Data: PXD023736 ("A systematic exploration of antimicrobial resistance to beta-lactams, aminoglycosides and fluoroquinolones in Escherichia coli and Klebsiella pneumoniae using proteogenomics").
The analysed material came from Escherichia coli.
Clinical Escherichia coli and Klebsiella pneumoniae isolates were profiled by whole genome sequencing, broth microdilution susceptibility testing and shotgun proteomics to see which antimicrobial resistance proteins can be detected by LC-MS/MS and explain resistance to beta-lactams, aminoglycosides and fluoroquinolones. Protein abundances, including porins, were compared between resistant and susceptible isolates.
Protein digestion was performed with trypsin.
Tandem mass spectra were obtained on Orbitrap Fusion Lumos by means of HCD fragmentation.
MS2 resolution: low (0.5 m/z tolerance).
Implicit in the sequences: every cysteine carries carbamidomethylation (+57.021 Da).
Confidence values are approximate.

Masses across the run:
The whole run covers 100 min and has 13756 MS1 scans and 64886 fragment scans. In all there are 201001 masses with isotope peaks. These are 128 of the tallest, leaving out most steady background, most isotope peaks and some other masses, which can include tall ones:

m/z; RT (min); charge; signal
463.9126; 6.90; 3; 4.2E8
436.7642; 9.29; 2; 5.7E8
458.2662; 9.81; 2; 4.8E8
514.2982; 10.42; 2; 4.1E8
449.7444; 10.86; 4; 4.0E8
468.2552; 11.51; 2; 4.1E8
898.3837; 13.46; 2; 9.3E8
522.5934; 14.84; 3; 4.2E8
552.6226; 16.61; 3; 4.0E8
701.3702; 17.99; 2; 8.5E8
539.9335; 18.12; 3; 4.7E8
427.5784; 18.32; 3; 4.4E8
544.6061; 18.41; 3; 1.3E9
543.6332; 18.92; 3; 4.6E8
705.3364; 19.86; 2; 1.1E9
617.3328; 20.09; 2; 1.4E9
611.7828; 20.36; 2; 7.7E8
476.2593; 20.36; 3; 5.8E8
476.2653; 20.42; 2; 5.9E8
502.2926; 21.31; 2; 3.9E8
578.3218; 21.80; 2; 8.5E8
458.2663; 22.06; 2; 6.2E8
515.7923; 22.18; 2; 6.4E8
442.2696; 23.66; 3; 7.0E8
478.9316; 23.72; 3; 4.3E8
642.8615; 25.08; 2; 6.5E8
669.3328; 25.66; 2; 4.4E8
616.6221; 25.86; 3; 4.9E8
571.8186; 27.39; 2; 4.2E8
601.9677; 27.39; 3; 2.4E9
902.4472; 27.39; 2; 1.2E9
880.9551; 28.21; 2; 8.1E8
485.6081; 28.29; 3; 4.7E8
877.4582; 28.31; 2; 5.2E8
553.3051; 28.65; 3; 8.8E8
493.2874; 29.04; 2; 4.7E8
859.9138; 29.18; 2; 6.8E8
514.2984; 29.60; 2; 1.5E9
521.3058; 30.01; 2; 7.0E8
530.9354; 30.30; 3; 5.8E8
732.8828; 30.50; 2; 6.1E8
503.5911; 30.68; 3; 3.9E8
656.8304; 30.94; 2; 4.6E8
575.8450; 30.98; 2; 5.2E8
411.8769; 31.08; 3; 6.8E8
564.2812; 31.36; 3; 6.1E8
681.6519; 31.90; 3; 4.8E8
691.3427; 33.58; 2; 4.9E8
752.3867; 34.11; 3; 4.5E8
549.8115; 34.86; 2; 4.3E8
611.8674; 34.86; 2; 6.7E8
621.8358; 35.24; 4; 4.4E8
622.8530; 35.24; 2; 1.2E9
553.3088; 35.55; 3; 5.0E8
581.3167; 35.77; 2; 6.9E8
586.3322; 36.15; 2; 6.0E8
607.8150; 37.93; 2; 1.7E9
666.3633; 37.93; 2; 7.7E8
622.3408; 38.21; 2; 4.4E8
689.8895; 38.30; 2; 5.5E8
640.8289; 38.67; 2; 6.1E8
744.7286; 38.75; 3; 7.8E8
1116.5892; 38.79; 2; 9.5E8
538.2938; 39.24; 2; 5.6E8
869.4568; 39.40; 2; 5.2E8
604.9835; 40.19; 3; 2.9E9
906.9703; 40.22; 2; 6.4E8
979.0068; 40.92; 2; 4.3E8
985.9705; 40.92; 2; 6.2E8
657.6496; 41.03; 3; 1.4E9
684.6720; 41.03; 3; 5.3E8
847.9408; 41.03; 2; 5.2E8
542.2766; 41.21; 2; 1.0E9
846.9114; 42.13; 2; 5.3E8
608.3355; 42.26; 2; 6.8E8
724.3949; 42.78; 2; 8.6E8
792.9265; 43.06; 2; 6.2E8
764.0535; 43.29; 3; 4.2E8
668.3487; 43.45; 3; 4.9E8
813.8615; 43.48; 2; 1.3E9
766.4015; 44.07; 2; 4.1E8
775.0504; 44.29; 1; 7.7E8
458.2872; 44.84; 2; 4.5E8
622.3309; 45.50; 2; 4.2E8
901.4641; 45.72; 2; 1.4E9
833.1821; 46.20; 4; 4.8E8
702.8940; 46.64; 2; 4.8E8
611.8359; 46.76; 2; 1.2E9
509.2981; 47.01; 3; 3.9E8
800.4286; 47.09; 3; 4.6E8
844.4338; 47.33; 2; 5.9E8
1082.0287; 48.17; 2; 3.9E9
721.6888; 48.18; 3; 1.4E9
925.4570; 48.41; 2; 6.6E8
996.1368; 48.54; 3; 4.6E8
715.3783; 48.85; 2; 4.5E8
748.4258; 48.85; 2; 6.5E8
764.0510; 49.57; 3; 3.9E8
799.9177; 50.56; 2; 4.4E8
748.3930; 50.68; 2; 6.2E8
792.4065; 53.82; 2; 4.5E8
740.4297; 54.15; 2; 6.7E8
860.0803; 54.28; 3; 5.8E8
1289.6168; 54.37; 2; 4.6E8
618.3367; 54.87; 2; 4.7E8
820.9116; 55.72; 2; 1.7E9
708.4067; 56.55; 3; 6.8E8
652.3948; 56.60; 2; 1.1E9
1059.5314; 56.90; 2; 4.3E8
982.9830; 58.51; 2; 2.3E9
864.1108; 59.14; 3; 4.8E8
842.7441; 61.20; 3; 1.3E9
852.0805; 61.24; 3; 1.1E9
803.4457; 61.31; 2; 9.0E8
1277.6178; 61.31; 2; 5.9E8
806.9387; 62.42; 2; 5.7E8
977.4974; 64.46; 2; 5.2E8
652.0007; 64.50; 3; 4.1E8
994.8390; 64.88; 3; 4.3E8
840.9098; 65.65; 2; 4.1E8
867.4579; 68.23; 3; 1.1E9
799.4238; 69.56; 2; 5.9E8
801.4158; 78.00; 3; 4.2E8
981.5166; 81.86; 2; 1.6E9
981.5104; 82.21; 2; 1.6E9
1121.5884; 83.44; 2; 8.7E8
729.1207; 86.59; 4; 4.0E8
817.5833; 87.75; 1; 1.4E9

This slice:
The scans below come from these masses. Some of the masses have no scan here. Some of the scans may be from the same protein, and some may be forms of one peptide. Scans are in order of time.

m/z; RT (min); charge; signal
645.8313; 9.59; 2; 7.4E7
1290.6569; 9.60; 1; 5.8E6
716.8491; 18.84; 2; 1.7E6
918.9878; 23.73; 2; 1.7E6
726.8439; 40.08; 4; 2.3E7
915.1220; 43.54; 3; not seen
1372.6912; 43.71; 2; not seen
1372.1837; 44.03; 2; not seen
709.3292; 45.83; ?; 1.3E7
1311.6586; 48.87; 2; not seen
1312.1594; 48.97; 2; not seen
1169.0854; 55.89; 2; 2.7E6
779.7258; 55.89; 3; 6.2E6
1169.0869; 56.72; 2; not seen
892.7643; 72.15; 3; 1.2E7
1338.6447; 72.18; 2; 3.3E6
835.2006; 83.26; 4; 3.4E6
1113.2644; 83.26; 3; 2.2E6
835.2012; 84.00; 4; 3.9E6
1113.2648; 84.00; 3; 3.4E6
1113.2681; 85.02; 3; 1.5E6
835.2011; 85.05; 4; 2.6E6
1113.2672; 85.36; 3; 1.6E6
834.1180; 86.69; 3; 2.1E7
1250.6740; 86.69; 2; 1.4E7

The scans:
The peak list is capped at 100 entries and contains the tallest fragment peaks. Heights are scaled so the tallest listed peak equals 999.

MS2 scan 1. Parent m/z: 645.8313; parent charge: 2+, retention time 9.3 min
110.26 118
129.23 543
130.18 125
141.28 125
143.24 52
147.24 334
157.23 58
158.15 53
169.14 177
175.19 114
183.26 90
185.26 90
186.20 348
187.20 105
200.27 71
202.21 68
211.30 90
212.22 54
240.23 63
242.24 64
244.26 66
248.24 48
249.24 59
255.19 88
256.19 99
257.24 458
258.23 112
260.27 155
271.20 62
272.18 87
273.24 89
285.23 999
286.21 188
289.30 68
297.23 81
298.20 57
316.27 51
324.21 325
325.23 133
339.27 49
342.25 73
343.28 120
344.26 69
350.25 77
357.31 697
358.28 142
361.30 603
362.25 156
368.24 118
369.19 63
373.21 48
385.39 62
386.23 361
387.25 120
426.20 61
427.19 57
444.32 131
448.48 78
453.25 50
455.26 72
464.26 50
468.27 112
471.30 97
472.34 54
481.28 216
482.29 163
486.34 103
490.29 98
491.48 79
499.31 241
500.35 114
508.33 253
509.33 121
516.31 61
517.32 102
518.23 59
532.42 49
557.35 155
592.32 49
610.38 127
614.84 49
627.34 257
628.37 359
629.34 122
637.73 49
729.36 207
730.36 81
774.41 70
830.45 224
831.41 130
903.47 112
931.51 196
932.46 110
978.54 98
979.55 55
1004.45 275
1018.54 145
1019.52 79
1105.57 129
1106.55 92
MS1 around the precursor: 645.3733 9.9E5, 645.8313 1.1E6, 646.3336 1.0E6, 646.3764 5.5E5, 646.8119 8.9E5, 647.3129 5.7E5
What it could be:
* ANSSTTTAAEPLK [99%]
Source protein: Phosphate acetyltransferase (pta, P0A9M8)
Annotation:
147.24	y1
260.27	y2
357.31	y3
486.34	y4
557.35	y5
628.37	y6
729.36	y7
830.45	y8
931.51	y9
1018.54	y10
1105.57	y11
186.20	b2
273.24	b3
129.23	y1-18
242.24	y2-18
339.27	y3-18
468.27	y4-18
169.14	b2-17
255.19	b3-18
256.19	b3-17
342.25	b4-18
610.38	y6-18 or y12^2
358.28	y3 iso1
629.34	y6 iso1
730.36	y7 iso1
831.41	y8 iso1
932.46	y9 iso1
1019.52	y10 iso1
1106.55	y11 iso1

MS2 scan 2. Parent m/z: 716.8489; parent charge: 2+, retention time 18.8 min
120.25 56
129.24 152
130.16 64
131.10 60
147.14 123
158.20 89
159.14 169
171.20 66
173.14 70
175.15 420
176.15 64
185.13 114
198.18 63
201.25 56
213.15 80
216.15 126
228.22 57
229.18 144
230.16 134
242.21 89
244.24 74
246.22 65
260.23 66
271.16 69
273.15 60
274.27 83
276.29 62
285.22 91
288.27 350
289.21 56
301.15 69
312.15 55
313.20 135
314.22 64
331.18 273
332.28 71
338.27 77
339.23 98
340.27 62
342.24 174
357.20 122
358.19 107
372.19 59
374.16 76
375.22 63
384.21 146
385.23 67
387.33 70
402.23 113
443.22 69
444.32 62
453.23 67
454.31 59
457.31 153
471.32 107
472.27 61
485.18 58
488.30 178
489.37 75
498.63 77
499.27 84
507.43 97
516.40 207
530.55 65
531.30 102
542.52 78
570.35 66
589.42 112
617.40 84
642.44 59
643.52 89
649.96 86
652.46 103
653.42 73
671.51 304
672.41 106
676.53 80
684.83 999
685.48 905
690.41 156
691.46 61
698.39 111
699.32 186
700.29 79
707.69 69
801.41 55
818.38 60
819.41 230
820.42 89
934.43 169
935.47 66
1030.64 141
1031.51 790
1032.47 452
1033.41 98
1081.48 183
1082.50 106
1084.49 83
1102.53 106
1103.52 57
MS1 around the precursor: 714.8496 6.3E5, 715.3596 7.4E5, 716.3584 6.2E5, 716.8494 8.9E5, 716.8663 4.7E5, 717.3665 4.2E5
What it could be:
* TGGDAPDQ[Deamidated]TTTIVR [98%]
Source protein: Phosphate acetyltransferase (pta, P0A9M8)
Annotation:
175.15	y1
274.27	y2
387.33	y3
488.30	y4
589.42	y5
690.41	y6
819.41	y7
934.43	y8
1031.51	y9
516.40	y9^2
1102.53	y10
159.14	b2
216.15	b3
331.18	b4
402.23	b5
499.27	b6
801.41	y7-18
198.18	b3-18
313.20	b4-18
384.21	b5-18
374.16	a5
471.32	y4-17 or a6
489.37	y4 iso1
691.46	y6 iso1
820.42	y7 iso1
935.47	y8 iso1
1032.47	y9 iso1
1103.52	y10 iso1

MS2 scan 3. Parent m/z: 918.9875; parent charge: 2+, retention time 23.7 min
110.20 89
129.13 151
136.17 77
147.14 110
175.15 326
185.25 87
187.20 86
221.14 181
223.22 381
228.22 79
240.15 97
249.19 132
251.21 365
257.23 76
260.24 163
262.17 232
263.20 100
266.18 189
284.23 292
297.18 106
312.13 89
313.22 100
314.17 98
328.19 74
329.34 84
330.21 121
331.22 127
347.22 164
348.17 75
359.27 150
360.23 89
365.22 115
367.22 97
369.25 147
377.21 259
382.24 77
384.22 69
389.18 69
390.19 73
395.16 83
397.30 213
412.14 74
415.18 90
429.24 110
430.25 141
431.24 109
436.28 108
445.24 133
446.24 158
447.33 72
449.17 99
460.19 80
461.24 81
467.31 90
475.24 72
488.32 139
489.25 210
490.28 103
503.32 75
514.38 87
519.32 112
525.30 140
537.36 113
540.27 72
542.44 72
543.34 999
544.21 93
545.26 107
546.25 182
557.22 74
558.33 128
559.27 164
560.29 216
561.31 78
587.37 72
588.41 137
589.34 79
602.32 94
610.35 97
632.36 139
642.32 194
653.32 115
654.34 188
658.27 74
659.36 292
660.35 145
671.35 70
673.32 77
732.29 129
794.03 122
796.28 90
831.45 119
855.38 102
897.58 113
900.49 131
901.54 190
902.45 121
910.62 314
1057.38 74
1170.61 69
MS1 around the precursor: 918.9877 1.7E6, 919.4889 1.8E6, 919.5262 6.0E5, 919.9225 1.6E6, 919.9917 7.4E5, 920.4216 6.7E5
What it could be:
* HLNATIINEGDINTRR [99%]
Source protein: Phosphate acetyltransferase (pta, P0A9M8)
Annotation:
175.15	y1
331.22	y2
546.25	y4
659.36	y5
831.45	y7
794.03	y14^2
251.21	b2
365.22	b3
436.28	b4
537.36	b5
313.22	y2-18
1057.38	y9-17
1170.61	y10-17
347.22	b3-18
519.32	b5-18
632.36	b6-18
223.22	a2
660.35	y5 iso1

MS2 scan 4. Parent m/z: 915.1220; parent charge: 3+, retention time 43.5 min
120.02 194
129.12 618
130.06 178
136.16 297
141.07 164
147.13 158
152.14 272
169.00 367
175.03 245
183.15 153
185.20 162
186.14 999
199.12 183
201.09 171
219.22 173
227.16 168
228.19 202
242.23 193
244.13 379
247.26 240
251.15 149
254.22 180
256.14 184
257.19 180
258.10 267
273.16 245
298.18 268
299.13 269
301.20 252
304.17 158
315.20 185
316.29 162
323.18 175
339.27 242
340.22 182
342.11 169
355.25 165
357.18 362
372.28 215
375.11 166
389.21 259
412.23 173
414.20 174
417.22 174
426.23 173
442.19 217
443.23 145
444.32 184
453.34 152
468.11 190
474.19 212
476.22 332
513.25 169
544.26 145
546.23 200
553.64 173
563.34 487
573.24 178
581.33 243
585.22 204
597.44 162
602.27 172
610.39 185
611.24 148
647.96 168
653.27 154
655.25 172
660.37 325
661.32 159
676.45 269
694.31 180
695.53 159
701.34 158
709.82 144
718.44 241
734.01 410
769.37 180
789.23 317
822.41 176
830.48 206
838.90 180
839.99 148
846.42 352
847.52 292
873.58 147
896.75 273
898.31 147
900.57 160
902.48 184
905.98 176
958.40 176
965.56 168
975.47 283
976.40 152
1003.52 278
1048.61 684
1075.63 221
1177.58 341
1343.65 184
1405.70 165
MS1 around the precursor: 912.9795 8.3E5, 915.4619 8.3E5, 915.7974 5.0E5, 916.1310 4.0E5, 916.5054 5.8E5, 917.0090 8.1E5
Compared with scan 1, this peptide measures about 1452.70 Da heavier. Recurring here: scan 1's b2, b3 and y1.
What it could be:
* ANSSTTTAAEPLKM[Oxidation]SYVEGLLSSNQK [90%]
Source protein: Phosphate acetyltransferase (pta, P0A9M8)
Annotation:
147.13	y1
389.21	y3
476.22	y4
563.34	y5
676.45	y6
789.23	y7
846.42	y8
975.47	y9
186.14	b2
273.16	b3
734.01	b8
129.12	y1-18
546.23	y5-17
169.00	b2-17
342.11	b4-18
544.26	b6-18
136.16	Y immonium
976.40	y9 iso1

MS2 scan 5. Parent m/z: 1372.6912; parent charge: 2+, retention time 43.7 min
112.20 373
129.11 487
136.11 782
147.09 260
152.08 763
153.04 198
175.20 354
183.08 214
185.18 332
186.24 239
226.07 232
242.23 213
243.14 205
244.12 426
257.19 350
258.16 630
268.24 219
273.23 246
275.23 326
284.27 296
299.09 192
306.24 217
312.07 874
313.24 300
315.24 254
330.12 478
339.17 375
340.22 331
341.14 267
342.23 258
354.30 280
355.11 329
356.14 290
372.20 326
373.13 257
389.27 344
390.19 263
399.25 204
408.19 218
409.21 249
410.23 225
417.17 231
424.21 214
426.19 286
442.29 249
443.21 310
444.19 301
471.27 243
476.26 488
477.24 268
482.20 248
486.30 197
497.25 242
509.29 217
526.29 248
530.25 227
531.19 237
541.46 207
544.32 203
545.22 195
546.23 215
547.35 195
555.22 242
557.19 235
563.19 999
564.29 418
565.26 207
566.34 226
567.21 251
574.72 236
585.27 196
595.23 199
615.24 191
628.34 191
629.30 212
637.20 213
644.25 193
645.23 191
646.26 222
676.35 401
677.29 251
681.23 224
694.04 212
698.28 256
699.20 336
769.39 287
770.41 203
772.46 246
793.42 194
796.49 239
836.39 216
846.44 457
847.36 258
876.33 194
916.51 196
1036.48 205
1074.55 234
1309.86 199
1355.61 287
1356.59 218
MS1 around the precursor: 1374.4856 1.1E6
What it could be:
* ANSSTTTAAEPLKM[Oxidation]SYVEGLLSSNQK selected as M+1 [90%]
Source protein: Phosphate acetyltransferase (pta, P0A9M8)
Annotation:
147.09	y1
275.23	y2
389.27	y3
476.26	y4
563.19	y5
676.35	y6
846.44	y8
1074.55	y10
273.23	b3
129.11	y1-18
257.19	y2-18
258.16	y2-17
372.20	y3-17
546.23	y5-17
772.46	y7-17
443.21	b5-18
544.32	b6-18
646.26	b7-17
136.11	Y immonium
564.29	y5 iso1
847.36	y8 iso1

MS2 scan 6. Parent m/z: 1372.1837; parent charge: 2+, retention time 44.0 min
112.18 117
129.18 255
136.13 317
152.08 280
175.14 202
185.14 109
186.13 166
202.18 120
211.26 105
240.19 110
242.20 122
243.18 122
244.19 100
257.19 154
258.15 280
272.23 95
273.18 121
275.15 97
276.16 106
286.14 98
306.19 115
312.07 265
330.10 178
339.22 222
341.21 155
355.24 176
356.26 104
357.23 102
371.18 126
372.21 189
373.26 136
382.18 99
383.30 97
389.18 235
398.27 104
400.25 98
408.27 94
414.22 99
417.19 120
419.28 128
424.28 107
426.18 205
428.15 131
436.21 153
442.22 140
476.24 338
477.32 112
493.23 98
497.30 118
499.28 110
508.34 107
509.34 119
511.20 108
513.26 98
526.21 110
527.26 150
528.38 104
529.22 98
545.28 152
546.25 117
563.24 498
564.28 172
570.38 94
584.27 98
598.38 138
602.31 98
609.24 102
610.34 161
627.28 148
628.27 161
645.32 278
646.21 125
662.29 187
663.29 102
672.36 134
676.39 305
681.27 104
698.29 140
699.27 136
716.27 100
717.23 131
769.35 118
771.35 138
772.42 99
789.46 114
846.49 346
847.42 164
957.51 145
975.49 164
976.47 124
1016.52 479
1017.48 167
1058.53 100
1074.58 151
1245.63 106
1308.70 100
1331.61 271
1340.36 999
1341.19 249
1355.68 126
The same neutral mass as scan 4, at another charge and at about the same time. Shared peaks include that scan's b3, y3, y4, y5, y6, y7, y8 and y9.
What it could be:
* ANSSTTTAAEPLKM[Oxidation]SYVEGLLSSNQK [90%]
Source protein: Phosphate acetyltransferase (pta, P0A9M8)
Annotation:
275.15	y2
389.18	y3
476.24	y4
563.24	y5
676.39	y6
789.46	y7
846.49	y8
975.49	y9
1074.58	y10
186.13	b2
273.18	b3
663.29	b7
257.19	y2-18
258.15	y2-17
371.18	y3-18
372.21	y3-17
957.51	y9-18
645.32	b7-18
716.27	b8-18
717.23	b8-17
545.28	y5-18 or b6-17
136.13	Y immonium
477.32	y4 iso1
564.28	y5 iso1
847.42	y8 iso1
976.47	y9 iso1

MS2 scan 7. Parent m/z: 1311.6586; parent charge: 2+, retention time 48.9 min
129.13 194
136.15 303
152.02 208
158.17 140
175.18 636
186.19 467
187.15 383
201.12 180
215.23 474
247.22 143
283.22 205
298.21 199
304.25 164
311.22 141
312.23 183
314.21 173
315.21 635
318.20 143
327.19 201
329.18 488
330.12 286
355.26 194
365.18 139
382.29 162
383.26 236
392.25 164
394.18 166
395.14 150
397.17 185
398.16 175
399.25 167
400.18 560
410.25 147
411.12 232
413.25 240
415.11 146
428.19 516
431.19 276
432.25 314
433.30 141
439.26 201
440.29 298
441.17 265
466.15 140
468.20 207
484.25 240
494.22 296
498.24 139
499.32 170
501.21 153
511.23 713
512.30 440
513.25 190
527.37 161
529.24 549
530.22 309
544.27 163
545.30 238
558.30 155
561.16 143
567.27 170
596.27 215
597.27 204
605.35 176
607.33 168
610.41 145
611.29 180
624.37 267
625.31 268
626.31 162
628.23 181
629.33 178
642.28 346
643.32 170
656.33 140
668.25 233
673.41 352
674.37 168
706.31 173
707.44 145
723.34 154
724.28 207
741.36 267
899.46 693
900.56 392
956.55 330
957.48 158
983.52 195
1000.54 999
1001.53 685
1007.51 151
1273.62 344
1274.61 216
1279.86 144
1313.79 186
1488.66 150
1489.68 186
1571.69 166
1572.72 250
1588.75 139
What it could be:
* TLNAEIVFVM[Oxidation]SQGTDTPEQLKER [99%]
Source protein: Phosphate acetyltransferase (pta, P0A9M8)
Annotation:
175.18	y1
304.25	y2
432.25	y3
545.30	y4
673.41	y5
899.46	y7
1000.54	y8
1273.62	y11
1488.66	y13
215.23	b2
329.18	b3
400.18	b4
529.24	b5
642.28	b6
741.36	b7
656.33	y5-17
983.52	y8-17
311.22	b3-18
312.23	b3-17
382.29	b4-18
383.26	b4-17
511.23	b5-18
624.37	b6-18
625.31	b6-17
723.34	b7-18
724.28	b7-17
1489.68	b14-18
501.21	a5
643.32	b6 iso1
674.37	y5 iso1
900.56	y7 iso1
1001.53	y8 iso1
1274.61	y11 iso1

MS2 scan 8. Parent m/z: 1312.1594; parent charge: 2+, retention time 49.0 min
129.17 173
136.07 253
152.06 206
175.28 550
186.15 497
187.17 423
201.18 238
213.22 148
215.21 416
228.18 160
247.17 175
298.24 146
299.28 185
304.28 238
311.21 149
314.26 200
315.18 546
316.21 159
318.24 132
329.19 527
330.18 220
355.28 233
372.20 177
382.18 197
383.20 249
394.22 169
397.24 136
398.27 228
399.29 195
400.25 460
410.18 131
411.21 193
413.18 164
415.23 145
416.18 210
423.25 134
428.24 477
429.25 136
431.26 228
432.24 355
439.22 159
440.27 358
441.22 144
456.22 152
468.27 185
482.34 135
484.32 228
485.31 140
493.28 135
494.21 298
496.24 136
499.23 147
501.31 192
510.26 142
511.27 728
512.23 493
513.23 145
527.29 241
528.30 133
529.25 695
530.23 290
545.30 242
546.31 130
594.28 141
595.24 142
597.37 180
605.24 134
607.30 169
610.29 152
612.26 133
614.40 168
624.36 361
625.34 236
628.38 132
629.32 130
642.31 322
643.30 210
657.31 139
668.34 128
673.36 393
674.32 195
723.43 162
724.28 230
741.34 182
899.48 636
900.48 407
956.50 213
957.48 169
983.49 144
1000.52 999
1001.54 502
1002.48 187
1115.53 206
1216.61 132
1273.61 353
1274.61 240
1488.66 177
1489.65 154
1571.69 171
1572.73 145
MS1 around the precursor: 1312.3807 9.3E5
What it could be:
* TLNAEIVFVM[Oxidation]SQGTDTPEQLKER selected as M+1 [98%]
Source protein: Phosphate acetyltransferase (pta, P0A9M8)
Annotation:
175.28	y1
304.28	y2
432.24	y3
545.30	y4
673.36	y5
899.48	y7
1000.52	y8
1115.53	y9
1216.61	y10
1273.61	y11
1488.66	y13
215.21	b2
329.19	b3
400.25	b4
529.25	b5
642.31	b6
741.34	b7
415.23	y3-17
527.29	y4-18
983.49	y8-17
311.21	b3-18
382.18	b4-18
383.20	b4-17
511.27	b5-18
624.36	b6-18
723.43	b7-18
724.28	b7-17
372.20	a4
501.31	a5
614.40	a6
530.23	b5 iso1
674.32	y5 iso1
900.48	y7 iso1
1001.54	y8 iso1
1274.61	y11 iso1
1489.65	y13 iso1

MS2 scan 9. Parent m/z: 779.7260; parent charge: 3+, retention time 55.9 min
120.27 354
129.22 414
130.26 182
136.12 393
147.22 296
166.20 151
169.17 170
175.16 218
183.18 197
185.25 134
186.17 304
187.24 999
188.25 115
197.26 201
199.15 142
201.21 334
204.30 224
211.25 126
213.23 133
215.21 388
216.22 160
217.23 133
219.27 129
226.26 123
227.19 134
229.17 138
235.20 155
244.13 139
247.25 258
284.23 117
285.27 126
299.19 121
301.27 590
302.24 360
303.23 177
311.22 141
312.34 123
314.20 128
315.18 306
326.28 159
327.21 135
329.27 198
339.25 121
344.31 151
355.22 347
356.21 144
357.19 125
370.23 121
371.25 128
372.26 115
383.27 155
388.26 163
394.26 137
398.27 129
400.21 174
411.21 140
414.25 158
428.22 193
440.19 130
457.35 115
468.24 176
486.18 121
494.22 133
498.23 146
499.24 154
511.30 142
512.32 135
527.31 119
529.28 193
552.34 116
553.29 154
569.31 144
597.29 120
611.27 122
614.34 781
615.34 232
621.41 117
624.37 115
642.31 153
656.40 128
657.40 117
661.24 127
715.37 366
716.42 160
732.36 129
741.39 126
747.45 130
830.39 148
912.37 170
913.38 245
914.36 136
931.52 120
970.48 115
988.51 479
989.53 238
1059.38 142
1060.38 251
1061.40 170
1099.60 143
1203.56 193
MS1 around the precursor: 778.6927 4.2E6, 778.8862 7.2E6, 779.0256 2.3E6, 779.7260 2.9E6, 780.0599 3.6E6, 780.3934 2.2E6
Compared with scan 7, this peptide measures about 285.15 Da lighter. Recurring here: that scan's b2, b3, b4, b5, b6 and b7. Shifted by that mass: scan 7's y3 to 147.22 (y1 here), y5 to 388.26 (y3 here), y7 to 614.34 (y5 here), y8 to 715.37 (y6 here), y11 to 988.51 (y9 here).
What it could be:
* TLNAEIVFVM[Oxidation]SQGTDTPEQLK [99%]
Source protein: Phosphate acetyltransferase (pta, P0A9M8)
Annotation:
147.22	y1
388.26	y3
614.34	y5
715.37	y6
830.39	y7
931.52	y8
988.51	y9
1203.56	y11
215.21	b2
329.27	b3
400.21	b4
529.28	b5
642.31	b6
741.39	b7
611.27	b11^2
129.22	y1-18
370.23	y3-18
311.22	b3-18
383.27	b4-17
511.30	b5-18
624.37	b6-18
187.24	a2
301.27	a3
371.25	y3-17 or b7^2
970.48	y9-18 or b9-17
120.27	F immonium
615.34	y5 iso1
716.42	y6 iso1
989.53	y9 iso1

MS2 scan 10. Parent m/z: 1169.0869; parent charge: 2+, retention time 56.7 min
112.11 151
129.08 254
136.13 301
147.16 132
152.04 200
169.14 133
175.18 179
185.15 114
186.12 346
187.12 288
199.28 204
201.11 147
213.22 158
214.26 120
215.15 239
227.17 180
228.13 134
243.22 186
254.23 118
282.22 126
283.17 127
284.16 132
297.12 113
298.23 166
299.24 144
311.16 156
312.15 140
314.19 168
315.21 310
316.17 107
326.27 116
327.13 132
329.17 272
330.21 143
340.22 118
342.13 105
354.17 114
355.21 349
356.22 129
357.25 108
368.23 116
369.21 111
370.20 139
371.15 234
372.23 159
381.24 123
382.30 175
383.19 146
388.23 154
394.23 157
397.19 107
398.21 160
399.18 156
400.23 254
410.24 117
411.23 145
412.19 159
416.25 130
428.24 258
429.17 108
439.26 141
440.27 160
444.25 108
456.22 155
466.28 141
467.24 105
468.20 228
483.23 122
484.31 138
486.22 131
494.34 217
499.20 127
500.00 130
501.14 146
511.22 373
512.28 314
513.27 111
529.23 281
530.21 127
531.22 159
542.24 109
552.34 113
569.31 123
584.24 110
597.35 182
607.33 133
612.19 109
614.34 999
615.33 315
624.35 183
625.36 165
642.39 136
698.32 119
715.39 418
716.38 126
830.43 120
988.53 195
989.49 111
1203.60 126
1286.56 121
Same neutral mass as scan 9, at another charge. Recurring here: that scan's b6, y1, y3, y5, y6, y7, y9 and y11.
What it could be:
* TLNAEIVFVM[Oxidation]SQGTDTPEQLK [99%]
Source protein: Phosphate acetyltransferase (pta, P0A9M8)
Annotation:
147.16	y1
388.23	y3
614.34	y5
715.39	y6
830.43	y7
988.53	y9
1203.60	y11
215.15	b2
329.17	b3
400.23	b4
529.23	b5
642.39	b6
129.08	y1-18
370.20	y3-18
597.35	y5-17
698.32	y6-17
311.16	b3-18
382.30	b4-18
511.22	b5-18
624.35	b6-18
530.21	b5 iso1
615.33	y5 iso1
716.38	y6 iso1
989.49	y9 iso1

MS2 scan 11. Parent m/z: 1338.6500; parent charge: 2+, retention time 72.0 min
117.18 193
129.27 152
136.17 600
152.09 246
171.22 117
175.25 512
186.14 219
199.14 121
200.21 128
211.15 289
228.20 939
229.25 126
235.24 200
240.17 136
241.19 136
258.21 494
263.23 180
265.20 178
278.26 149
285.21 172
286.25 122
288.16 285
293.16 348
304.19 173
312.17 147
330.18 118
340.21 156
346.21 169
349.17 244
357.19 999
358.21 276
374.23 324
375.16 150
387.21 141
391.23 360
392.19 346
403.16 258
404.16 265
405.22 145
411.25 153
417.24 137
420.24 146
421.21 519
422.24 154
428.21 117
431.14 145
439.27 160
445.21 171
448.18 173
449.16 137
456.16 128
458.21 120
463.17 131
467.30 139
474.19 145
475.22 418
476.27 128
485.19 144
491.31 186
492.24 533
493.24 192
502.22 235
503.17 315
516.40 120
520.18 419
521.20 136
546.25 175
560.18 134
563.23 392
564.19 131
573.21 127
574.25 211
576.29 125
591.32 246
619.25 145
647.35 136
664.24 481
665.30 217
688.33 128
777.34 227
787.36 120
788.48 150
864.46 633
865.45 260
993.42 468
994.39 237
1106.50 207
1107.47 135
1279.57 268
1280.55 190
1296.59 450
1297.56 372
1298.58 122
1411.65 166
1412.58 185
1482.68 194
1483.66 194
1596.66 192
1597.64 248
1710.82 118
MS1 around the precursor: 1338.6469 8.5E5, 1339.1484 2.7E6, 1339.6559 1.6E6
What it could be:
* VQEYVANYINADW[Trp->Kynurenin]IESLTATSER [90%]
Source protein: Phosphate acetyltransferase (pta, P0A9M8)
Annotation:
175.25	y1
304.19	y2
391.23	y3
492.24	y4
563.23	y5
664.24	y6
777.34	y7
864.46	y8
993.42	y9
1106.50	y10
1296.59	y11
1411.65	y12
1482.68	y13
1596.66	y14
228.20	b2
357.19	b3
520.18	b4
619.25	b5
474.19	y4-18
475.22	y4-17
546.25	y5-17
647.35	y6-17
1279.57	y11-17
211.15	b2-17
340.21	b3-17
502.22	b4-18
503.17	b4-17
787.36	b7-17
200.21	a2
591.32	a5
136.17	Y immonium
358.21	b3 iso1
476.27	y4-17 iso1
493.24	y4 iso1
521.20	b4 iso1
564.19	y5 iso1
665.30	y6 iso1
865.45	y8 iso1
994.39	y9 iso1
1107.47	y10 iso1
1280.55	y11-17 iso1
1297.56	y11 iso1
1483.66	y13 iso1

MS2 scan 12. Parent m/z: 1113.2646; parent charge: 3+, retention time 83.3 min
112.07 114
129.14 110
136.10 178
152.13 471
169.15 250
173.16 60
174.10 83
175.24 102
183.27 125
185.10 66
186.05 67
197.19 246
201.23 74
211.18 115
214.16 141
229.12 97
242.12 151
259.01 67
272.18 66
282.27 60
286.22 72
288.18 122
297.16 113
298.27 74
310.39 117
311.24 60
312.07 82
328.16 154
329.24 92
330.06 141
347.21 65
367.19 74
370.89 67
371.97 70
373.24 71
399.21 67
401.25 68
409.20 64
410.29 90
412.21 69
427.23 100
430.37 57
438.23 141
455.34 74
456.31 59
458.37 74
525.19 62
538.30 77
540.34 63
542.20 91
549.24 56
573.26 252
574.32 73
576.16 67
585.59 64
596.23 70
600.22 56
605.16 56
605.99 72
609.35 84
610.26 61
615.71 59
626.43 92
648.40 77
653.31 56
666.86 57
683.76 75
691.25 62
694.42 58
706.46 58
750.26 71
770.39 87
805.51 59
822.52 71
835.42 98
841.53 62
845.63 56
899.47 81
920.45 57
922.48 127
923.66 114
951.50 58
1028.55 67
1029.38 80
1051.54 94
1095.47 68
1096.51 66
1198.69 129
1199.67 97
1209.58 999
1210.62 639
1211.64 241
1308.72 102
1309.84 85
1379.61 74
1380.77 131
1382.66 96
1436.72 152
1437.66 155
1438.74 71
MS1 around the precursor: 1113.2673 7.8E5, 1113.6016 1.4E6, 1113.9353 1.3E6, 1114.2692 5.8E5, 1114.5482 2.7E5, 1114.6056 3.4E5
What it could be:
* VNNVDPAKLQESSPLPVLGAVPW[Trp->Kynurenin]SFDLIATR [90%]
Source protein: Phosphate acetyltransferase (pta, P0A9M8)
Annotation:
175.24	y1
347.21	y3
174.10	y3^2
573.26	y5
835.42	y7
922.48	y8
1209.58	y10
1308.72	y11
1379.61	y12
1436.72	y13
214.16	b2
328.16	b3
427.23	b4
542.20	b5
540.34	b10^2
648.40	b12^2
1382.66	b13
845.63	b16^2
330.06	y3-17
409.20	b4-18
525.19	b5-17
186.05	a2
399.21	a4
1051.54	a10
574.32	y5 iso1
1210.62	y10 iso1
1309.84	y11 iso1
1437.66	y13 iso1

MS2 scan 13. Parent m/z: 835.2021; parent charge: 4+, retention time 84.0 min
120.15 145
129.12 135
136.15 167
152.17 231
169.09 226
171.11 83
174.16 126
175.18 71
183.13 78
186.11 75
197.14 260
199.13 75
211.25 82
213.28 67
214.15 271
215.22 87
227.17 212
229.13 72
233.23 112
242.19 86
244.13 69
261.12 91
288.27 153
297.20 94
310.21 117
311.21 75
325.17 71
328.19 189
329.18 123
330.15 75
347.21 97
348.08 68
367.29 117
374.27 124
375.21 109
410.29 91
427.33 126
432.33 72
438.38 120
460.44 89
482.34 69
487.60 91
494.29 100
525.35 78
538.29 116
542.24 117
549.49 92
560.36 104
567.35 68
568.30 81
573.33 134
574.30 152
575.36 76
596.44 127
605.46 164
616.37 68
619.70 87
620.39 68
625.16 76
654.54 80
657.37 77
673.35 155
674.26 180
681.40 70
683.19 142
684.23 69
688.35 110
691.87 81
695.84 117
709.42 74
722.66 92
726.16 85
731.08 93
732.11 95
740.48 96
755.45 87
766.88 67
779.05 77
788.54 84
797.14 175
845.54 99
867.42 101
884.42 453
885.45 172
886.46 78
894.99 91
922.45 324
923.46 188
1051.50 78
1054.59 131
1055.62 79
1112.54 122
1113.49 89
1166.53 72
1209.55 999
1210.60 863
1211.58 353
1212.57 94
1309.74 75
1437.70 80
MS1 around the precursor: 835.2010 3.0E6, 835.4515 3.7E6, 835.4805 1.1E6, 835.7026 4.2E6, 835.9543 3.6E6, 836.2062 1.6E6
Same neutral mass as scan 12, at another charge. Shared peaks include scan 12's b4, b5, b16^2, y3, y3^2, y5, y8 and y10.
What it could be:
* VNNVDPAKLQESSPLPVLGAVPW[Trp->Kynurenin]SFDLIATR [90%]
Source protein: Phosphate acetyltransferase (pta, P0A9M8)
Annotation:
347.21	y3
174.16	y3^2
573.33	y5
688.35	y6
922.45	y8
1112.54	y9
1209.55	y10
214.15	b2
328.19	b3
427.33	b4
542.24	b5
691.87	b13^2
740.48	b14^2
797.14	b15^2
845.54	b16^2
894.99	b17^2
310.21	b3-18
186.11	a2
120.15	F immonium
923.46	y8 iso1
1210.60	y10 iso1

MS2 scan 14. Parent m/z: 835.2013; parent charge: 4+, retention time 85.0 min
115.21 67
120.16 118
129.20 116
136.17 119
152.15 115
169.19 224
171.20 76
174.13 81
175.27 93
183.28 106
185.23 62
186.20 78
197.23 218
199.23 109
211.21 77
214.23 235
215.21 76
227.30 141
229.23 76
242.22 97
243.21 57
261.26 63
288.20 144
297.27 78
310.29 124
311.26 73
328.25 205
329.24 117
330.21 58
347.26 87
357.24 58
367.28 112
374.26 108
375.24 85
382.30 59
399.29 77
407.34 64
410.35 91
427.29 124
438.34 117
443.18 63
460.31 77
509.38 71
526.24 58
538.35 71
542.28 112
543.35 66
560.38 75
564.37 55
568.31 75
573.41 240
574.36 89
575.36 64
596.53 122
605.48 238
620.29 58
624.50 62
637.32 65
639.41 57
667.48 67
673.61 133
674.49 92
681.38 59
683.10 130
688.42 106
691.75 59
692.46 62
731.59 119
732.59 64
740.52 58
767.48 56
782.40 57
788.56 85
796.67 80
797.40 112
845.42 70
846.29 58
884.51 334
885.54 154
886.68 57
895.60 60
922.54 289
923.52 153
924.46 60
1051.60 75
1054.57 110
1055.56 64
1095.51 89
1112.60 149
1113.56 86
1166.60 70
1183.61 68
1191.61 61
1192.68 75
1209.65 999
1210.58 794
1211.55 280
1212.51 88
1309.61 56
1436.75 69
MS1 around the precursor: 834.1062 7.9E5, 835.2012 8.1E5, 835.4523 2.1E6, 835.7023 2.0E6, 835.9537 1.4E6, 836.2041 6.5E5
The same precursor as scan 13. The peaks in common include scan 13's b16^2, y3, y3^2, y5, y6, y8, y9 and y10.
What it could be:
* VNNVDPAKLQESSPLPVLGAVPW[Trp->Kynurenin]SFDLIATR [90%]
Source protein: Phosphate acetyltransferase (pta, P0A9M8)
Annotation:
175.27	y1
347.26	y3
174.13	y3^2
460.31	y4
573.41	y5
688.42	y6
922.54	y8
1112.60	y9
1209.65	y10
1436.75	y13
214.23	b2
328.25	b3
427.29	b4
542.28	b5
639.41	b6
740.52	b14^2
797.40	b15^2
845.42	b16^2
884.51	b25^3
1095.51	y9-17
1192.68	y10-17
186.20	a2
399.29	a4
1051.60	a10
120.16	F immonium
574.36	y5 iso1
923.52	y8 iso1
1210.58	y10 iso1

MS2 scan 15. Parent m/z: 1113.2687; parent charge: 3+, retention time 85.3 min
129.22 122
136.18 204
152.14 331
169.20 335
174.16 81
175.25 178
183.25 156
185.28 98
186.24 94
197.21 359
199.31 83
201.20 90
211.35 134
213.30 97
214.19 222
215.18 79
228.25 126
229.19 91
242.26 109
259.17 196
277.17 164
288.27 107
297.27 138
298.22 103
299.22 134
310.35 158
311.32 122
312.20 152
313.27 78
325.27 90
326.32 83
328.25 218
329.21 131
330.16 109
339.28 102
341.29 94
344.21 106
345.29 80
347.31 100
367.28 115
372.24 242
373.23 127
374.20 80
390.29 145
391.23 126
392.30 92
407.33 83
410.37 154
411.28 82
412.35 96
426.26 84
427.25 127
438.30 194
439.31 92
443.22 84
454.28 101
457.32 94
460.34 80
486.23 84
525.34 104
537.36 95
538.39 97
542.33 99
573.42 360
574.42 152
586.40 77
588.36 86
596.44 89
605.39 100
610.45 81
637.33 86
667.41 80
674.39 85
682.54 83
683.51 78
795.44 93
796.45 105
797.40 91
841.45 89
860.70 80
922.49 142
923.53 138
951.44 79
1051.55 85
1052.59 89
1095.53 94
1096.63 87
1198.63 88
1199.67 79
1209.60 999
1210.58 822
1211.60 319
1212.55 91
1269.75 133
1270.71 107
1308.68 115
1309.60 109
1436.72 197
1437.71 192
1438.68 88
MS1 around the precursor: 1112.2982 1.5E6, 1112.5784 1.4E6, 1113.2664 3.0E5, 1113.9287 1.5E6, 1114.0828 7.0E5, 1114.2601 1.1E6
The same neutral mass as scan 13, at another charge. Shared peaks include scan 13's b2, b3, b4, b5, y3, y5, y8 and y10.
What it could be:
* VNNVDPAKLQESSPLPVLGAVPW[Trp->Kynurenin]SFDLIATR [90%]
Source protein: Phosphate acetyltransferase (pta, P0A9M8)
Annotation:
175.25	y1
347.31	y3
460.34	y4
573.42	y5
922.49	y8
1209.60	y10
1308.68	y11
1436.72	y13
214.19	b2
328.25	b3
427.25	b4
542.33	b5
259.17	y2-17
197.21	b2-17
574.42	y5 iso1
1210.58	y10 iso1
1309.60	y11 iso1
1437.71	y13 iso1

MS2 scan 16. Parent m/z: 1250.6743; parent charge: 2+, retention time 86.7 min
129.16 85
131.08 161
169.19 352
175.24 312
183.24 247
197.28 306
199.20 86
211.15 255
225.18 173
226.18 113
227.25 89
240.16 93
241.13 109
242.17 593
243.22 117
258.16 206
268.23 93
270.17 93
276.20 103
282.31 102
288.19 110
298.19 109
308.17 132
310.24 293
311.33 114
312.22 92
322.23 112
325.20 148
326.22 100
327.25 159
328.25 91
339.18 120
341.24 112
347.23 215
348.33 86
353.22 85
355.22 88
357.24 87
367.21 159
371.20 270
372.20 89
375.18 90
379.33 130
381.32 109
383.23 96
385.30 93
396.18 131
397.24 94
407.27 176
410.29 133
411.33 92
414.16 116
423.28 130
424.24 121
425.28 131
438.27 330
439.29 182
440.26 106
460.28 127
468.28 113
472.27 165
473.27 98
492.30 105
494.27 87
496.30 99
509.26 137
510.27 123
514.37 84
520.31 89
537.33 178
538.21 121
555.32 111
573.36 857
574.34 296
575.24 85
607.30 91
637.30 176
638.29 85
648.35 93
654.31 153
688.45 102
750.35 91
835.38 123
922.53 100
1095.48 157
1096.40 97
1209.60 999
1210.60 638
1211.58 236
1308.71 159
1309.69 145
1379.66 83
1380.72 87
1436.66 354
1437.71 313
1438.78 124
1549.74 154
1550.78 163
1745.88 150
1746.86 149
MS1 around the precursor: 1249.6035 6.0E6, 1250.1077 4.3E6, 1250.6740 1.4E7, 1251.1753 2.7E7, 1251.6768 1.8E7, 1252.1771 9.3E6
Against scan 12, the neutral mass is about 837.44 Da lighter. Shared peaks include scan 12's y1, y3, y5, y8, y10, y11, y12 and y13.
What it could be:
* LQESSPLPVLGAVPW[Trp->Kynurenin]SFDLIATR [90%]
Source protein: Phosphate acetyltransferase (pta, P0A9M8)
Annotation:
175.24	y1
276.20	y2
347.23	y3
460.28	y4
573.36	y5
688.45	y6
922.53	y8
1209.60	y10
1308.71	y11
1379.66	y12
1436.66	y13
1549.74	y14
1745.88	y16
242.17	b2
371.20	b3
258.16	y2-18
225.18	b2-17
353.22	b3-18
835.38	y7 or b8-17
372.20	b3 iso1
574.34	y5 iso1
1210.60	y10 iso1
1309.69	y11 iso1
1380.72	y12 iso1
1437.71	y13 iso1
1746.86	y16 iso1

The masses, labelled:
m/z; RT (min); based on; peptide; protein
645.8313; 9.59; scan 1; ANSSTTTAAEPLK; pta
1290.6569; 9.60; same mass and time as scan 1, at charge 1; ANSSTTTAAEPLK; pta
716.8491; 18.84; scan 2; TGGDAPDQ[Deamidated]TTTIVR; pta
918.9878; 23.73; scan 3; HLNATIINEGDINTRR; pta
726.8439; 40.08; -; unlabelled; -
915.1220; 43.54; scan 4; ANSSTTTAAEPLKM[Oxidation]SYVEGLLSSNQK; pta
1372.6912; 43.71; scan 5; ANSSTTTAAEPLKM[Oxidation]SYVEGLLSSNQK selected as M+1; pta
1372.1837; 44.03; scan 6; ANSSTTTAAEPLKM[Oxidation]SYVEGLLSSNQK; pta
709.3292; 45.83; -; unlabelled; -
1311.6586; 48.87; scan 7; TLNAEIVFVM[Oxidation]SQGTDTPEQLKER; pta
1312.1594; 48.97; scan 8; TLNAEIVFVM[Oxidation]SQGTDTPEQLKER selected as M+1; pta
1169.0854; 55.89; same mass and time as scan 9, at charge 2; TLNAEIVFVM[Oxidation]SQGTDTPEQLK; pta
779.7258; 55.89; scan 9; TLNAEIVFVM[Oxidation]SQGTDTPEQLK; pta
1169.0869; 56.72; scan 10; TLNAEIVFVM[Oxidation]SQGTDTPEQLK; pta
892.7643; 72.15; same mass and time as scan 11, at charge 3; VQEYVANYINADW[Trp->Kynurenin]IESLTATSER; pta
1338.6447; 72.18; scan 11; VQEYVANYINADW[Trp->Kynurenin]IESLTATSER; pta
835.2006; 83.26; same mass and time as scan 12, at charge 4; VNNVDPAKLQESSPLPVLGAVPW[Trp->Kynurenin]SFDLIATR; pta
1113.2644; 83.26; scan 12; VNNVDPAKLQESSPLPVLGAVPW[Trp->Kynurenin]SFDLIATR; pta
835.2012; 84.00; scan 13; VNNVDPAKLQESSPLPVLGAVPW[Trp->Kynurenin]SFDLIATR; pta
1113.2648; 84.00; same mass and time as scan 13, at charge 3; VNNVDPAKLQESSPLPVLGAVPW[Trp->Kynurenin]SFDLIATR; pta
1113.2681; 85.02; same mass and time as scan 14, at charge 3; VNNVDPAKLQESSPLPVLGAVPW[Trp->Kynurenin]SFDLIATR; pta
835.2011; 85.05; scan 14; VNNVDPAKLQESSPLPVLGAVPW[Trp->Kynurenin]SFDLIATR; pta
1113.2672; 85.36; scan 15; VNNVDPAKLQESSPLPVLGAVPW[Trp->Kynurenin]SFDLIATR; pta
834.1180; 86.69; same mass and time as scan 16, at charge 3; LQESSPLPVLGAVPW[Trp->Kynurenin]SFDLIATR; pta
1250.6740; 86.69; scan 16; LQESSPLPVLGAVPW[Trp->Kynurenin]SFDLIATR; pta

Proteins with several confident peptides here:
- Scans 1, 2, 3, 4, 5, 6, 7, 8, 9, 10, 11, 12, 13, 14, 15 and 16: 9 peptides of Phosphate acetyltransferase (pta, P0A9M8). These scans cover residues 45-84, 129-151, 201-231, 238-253 and 361-383 of its 714 residues.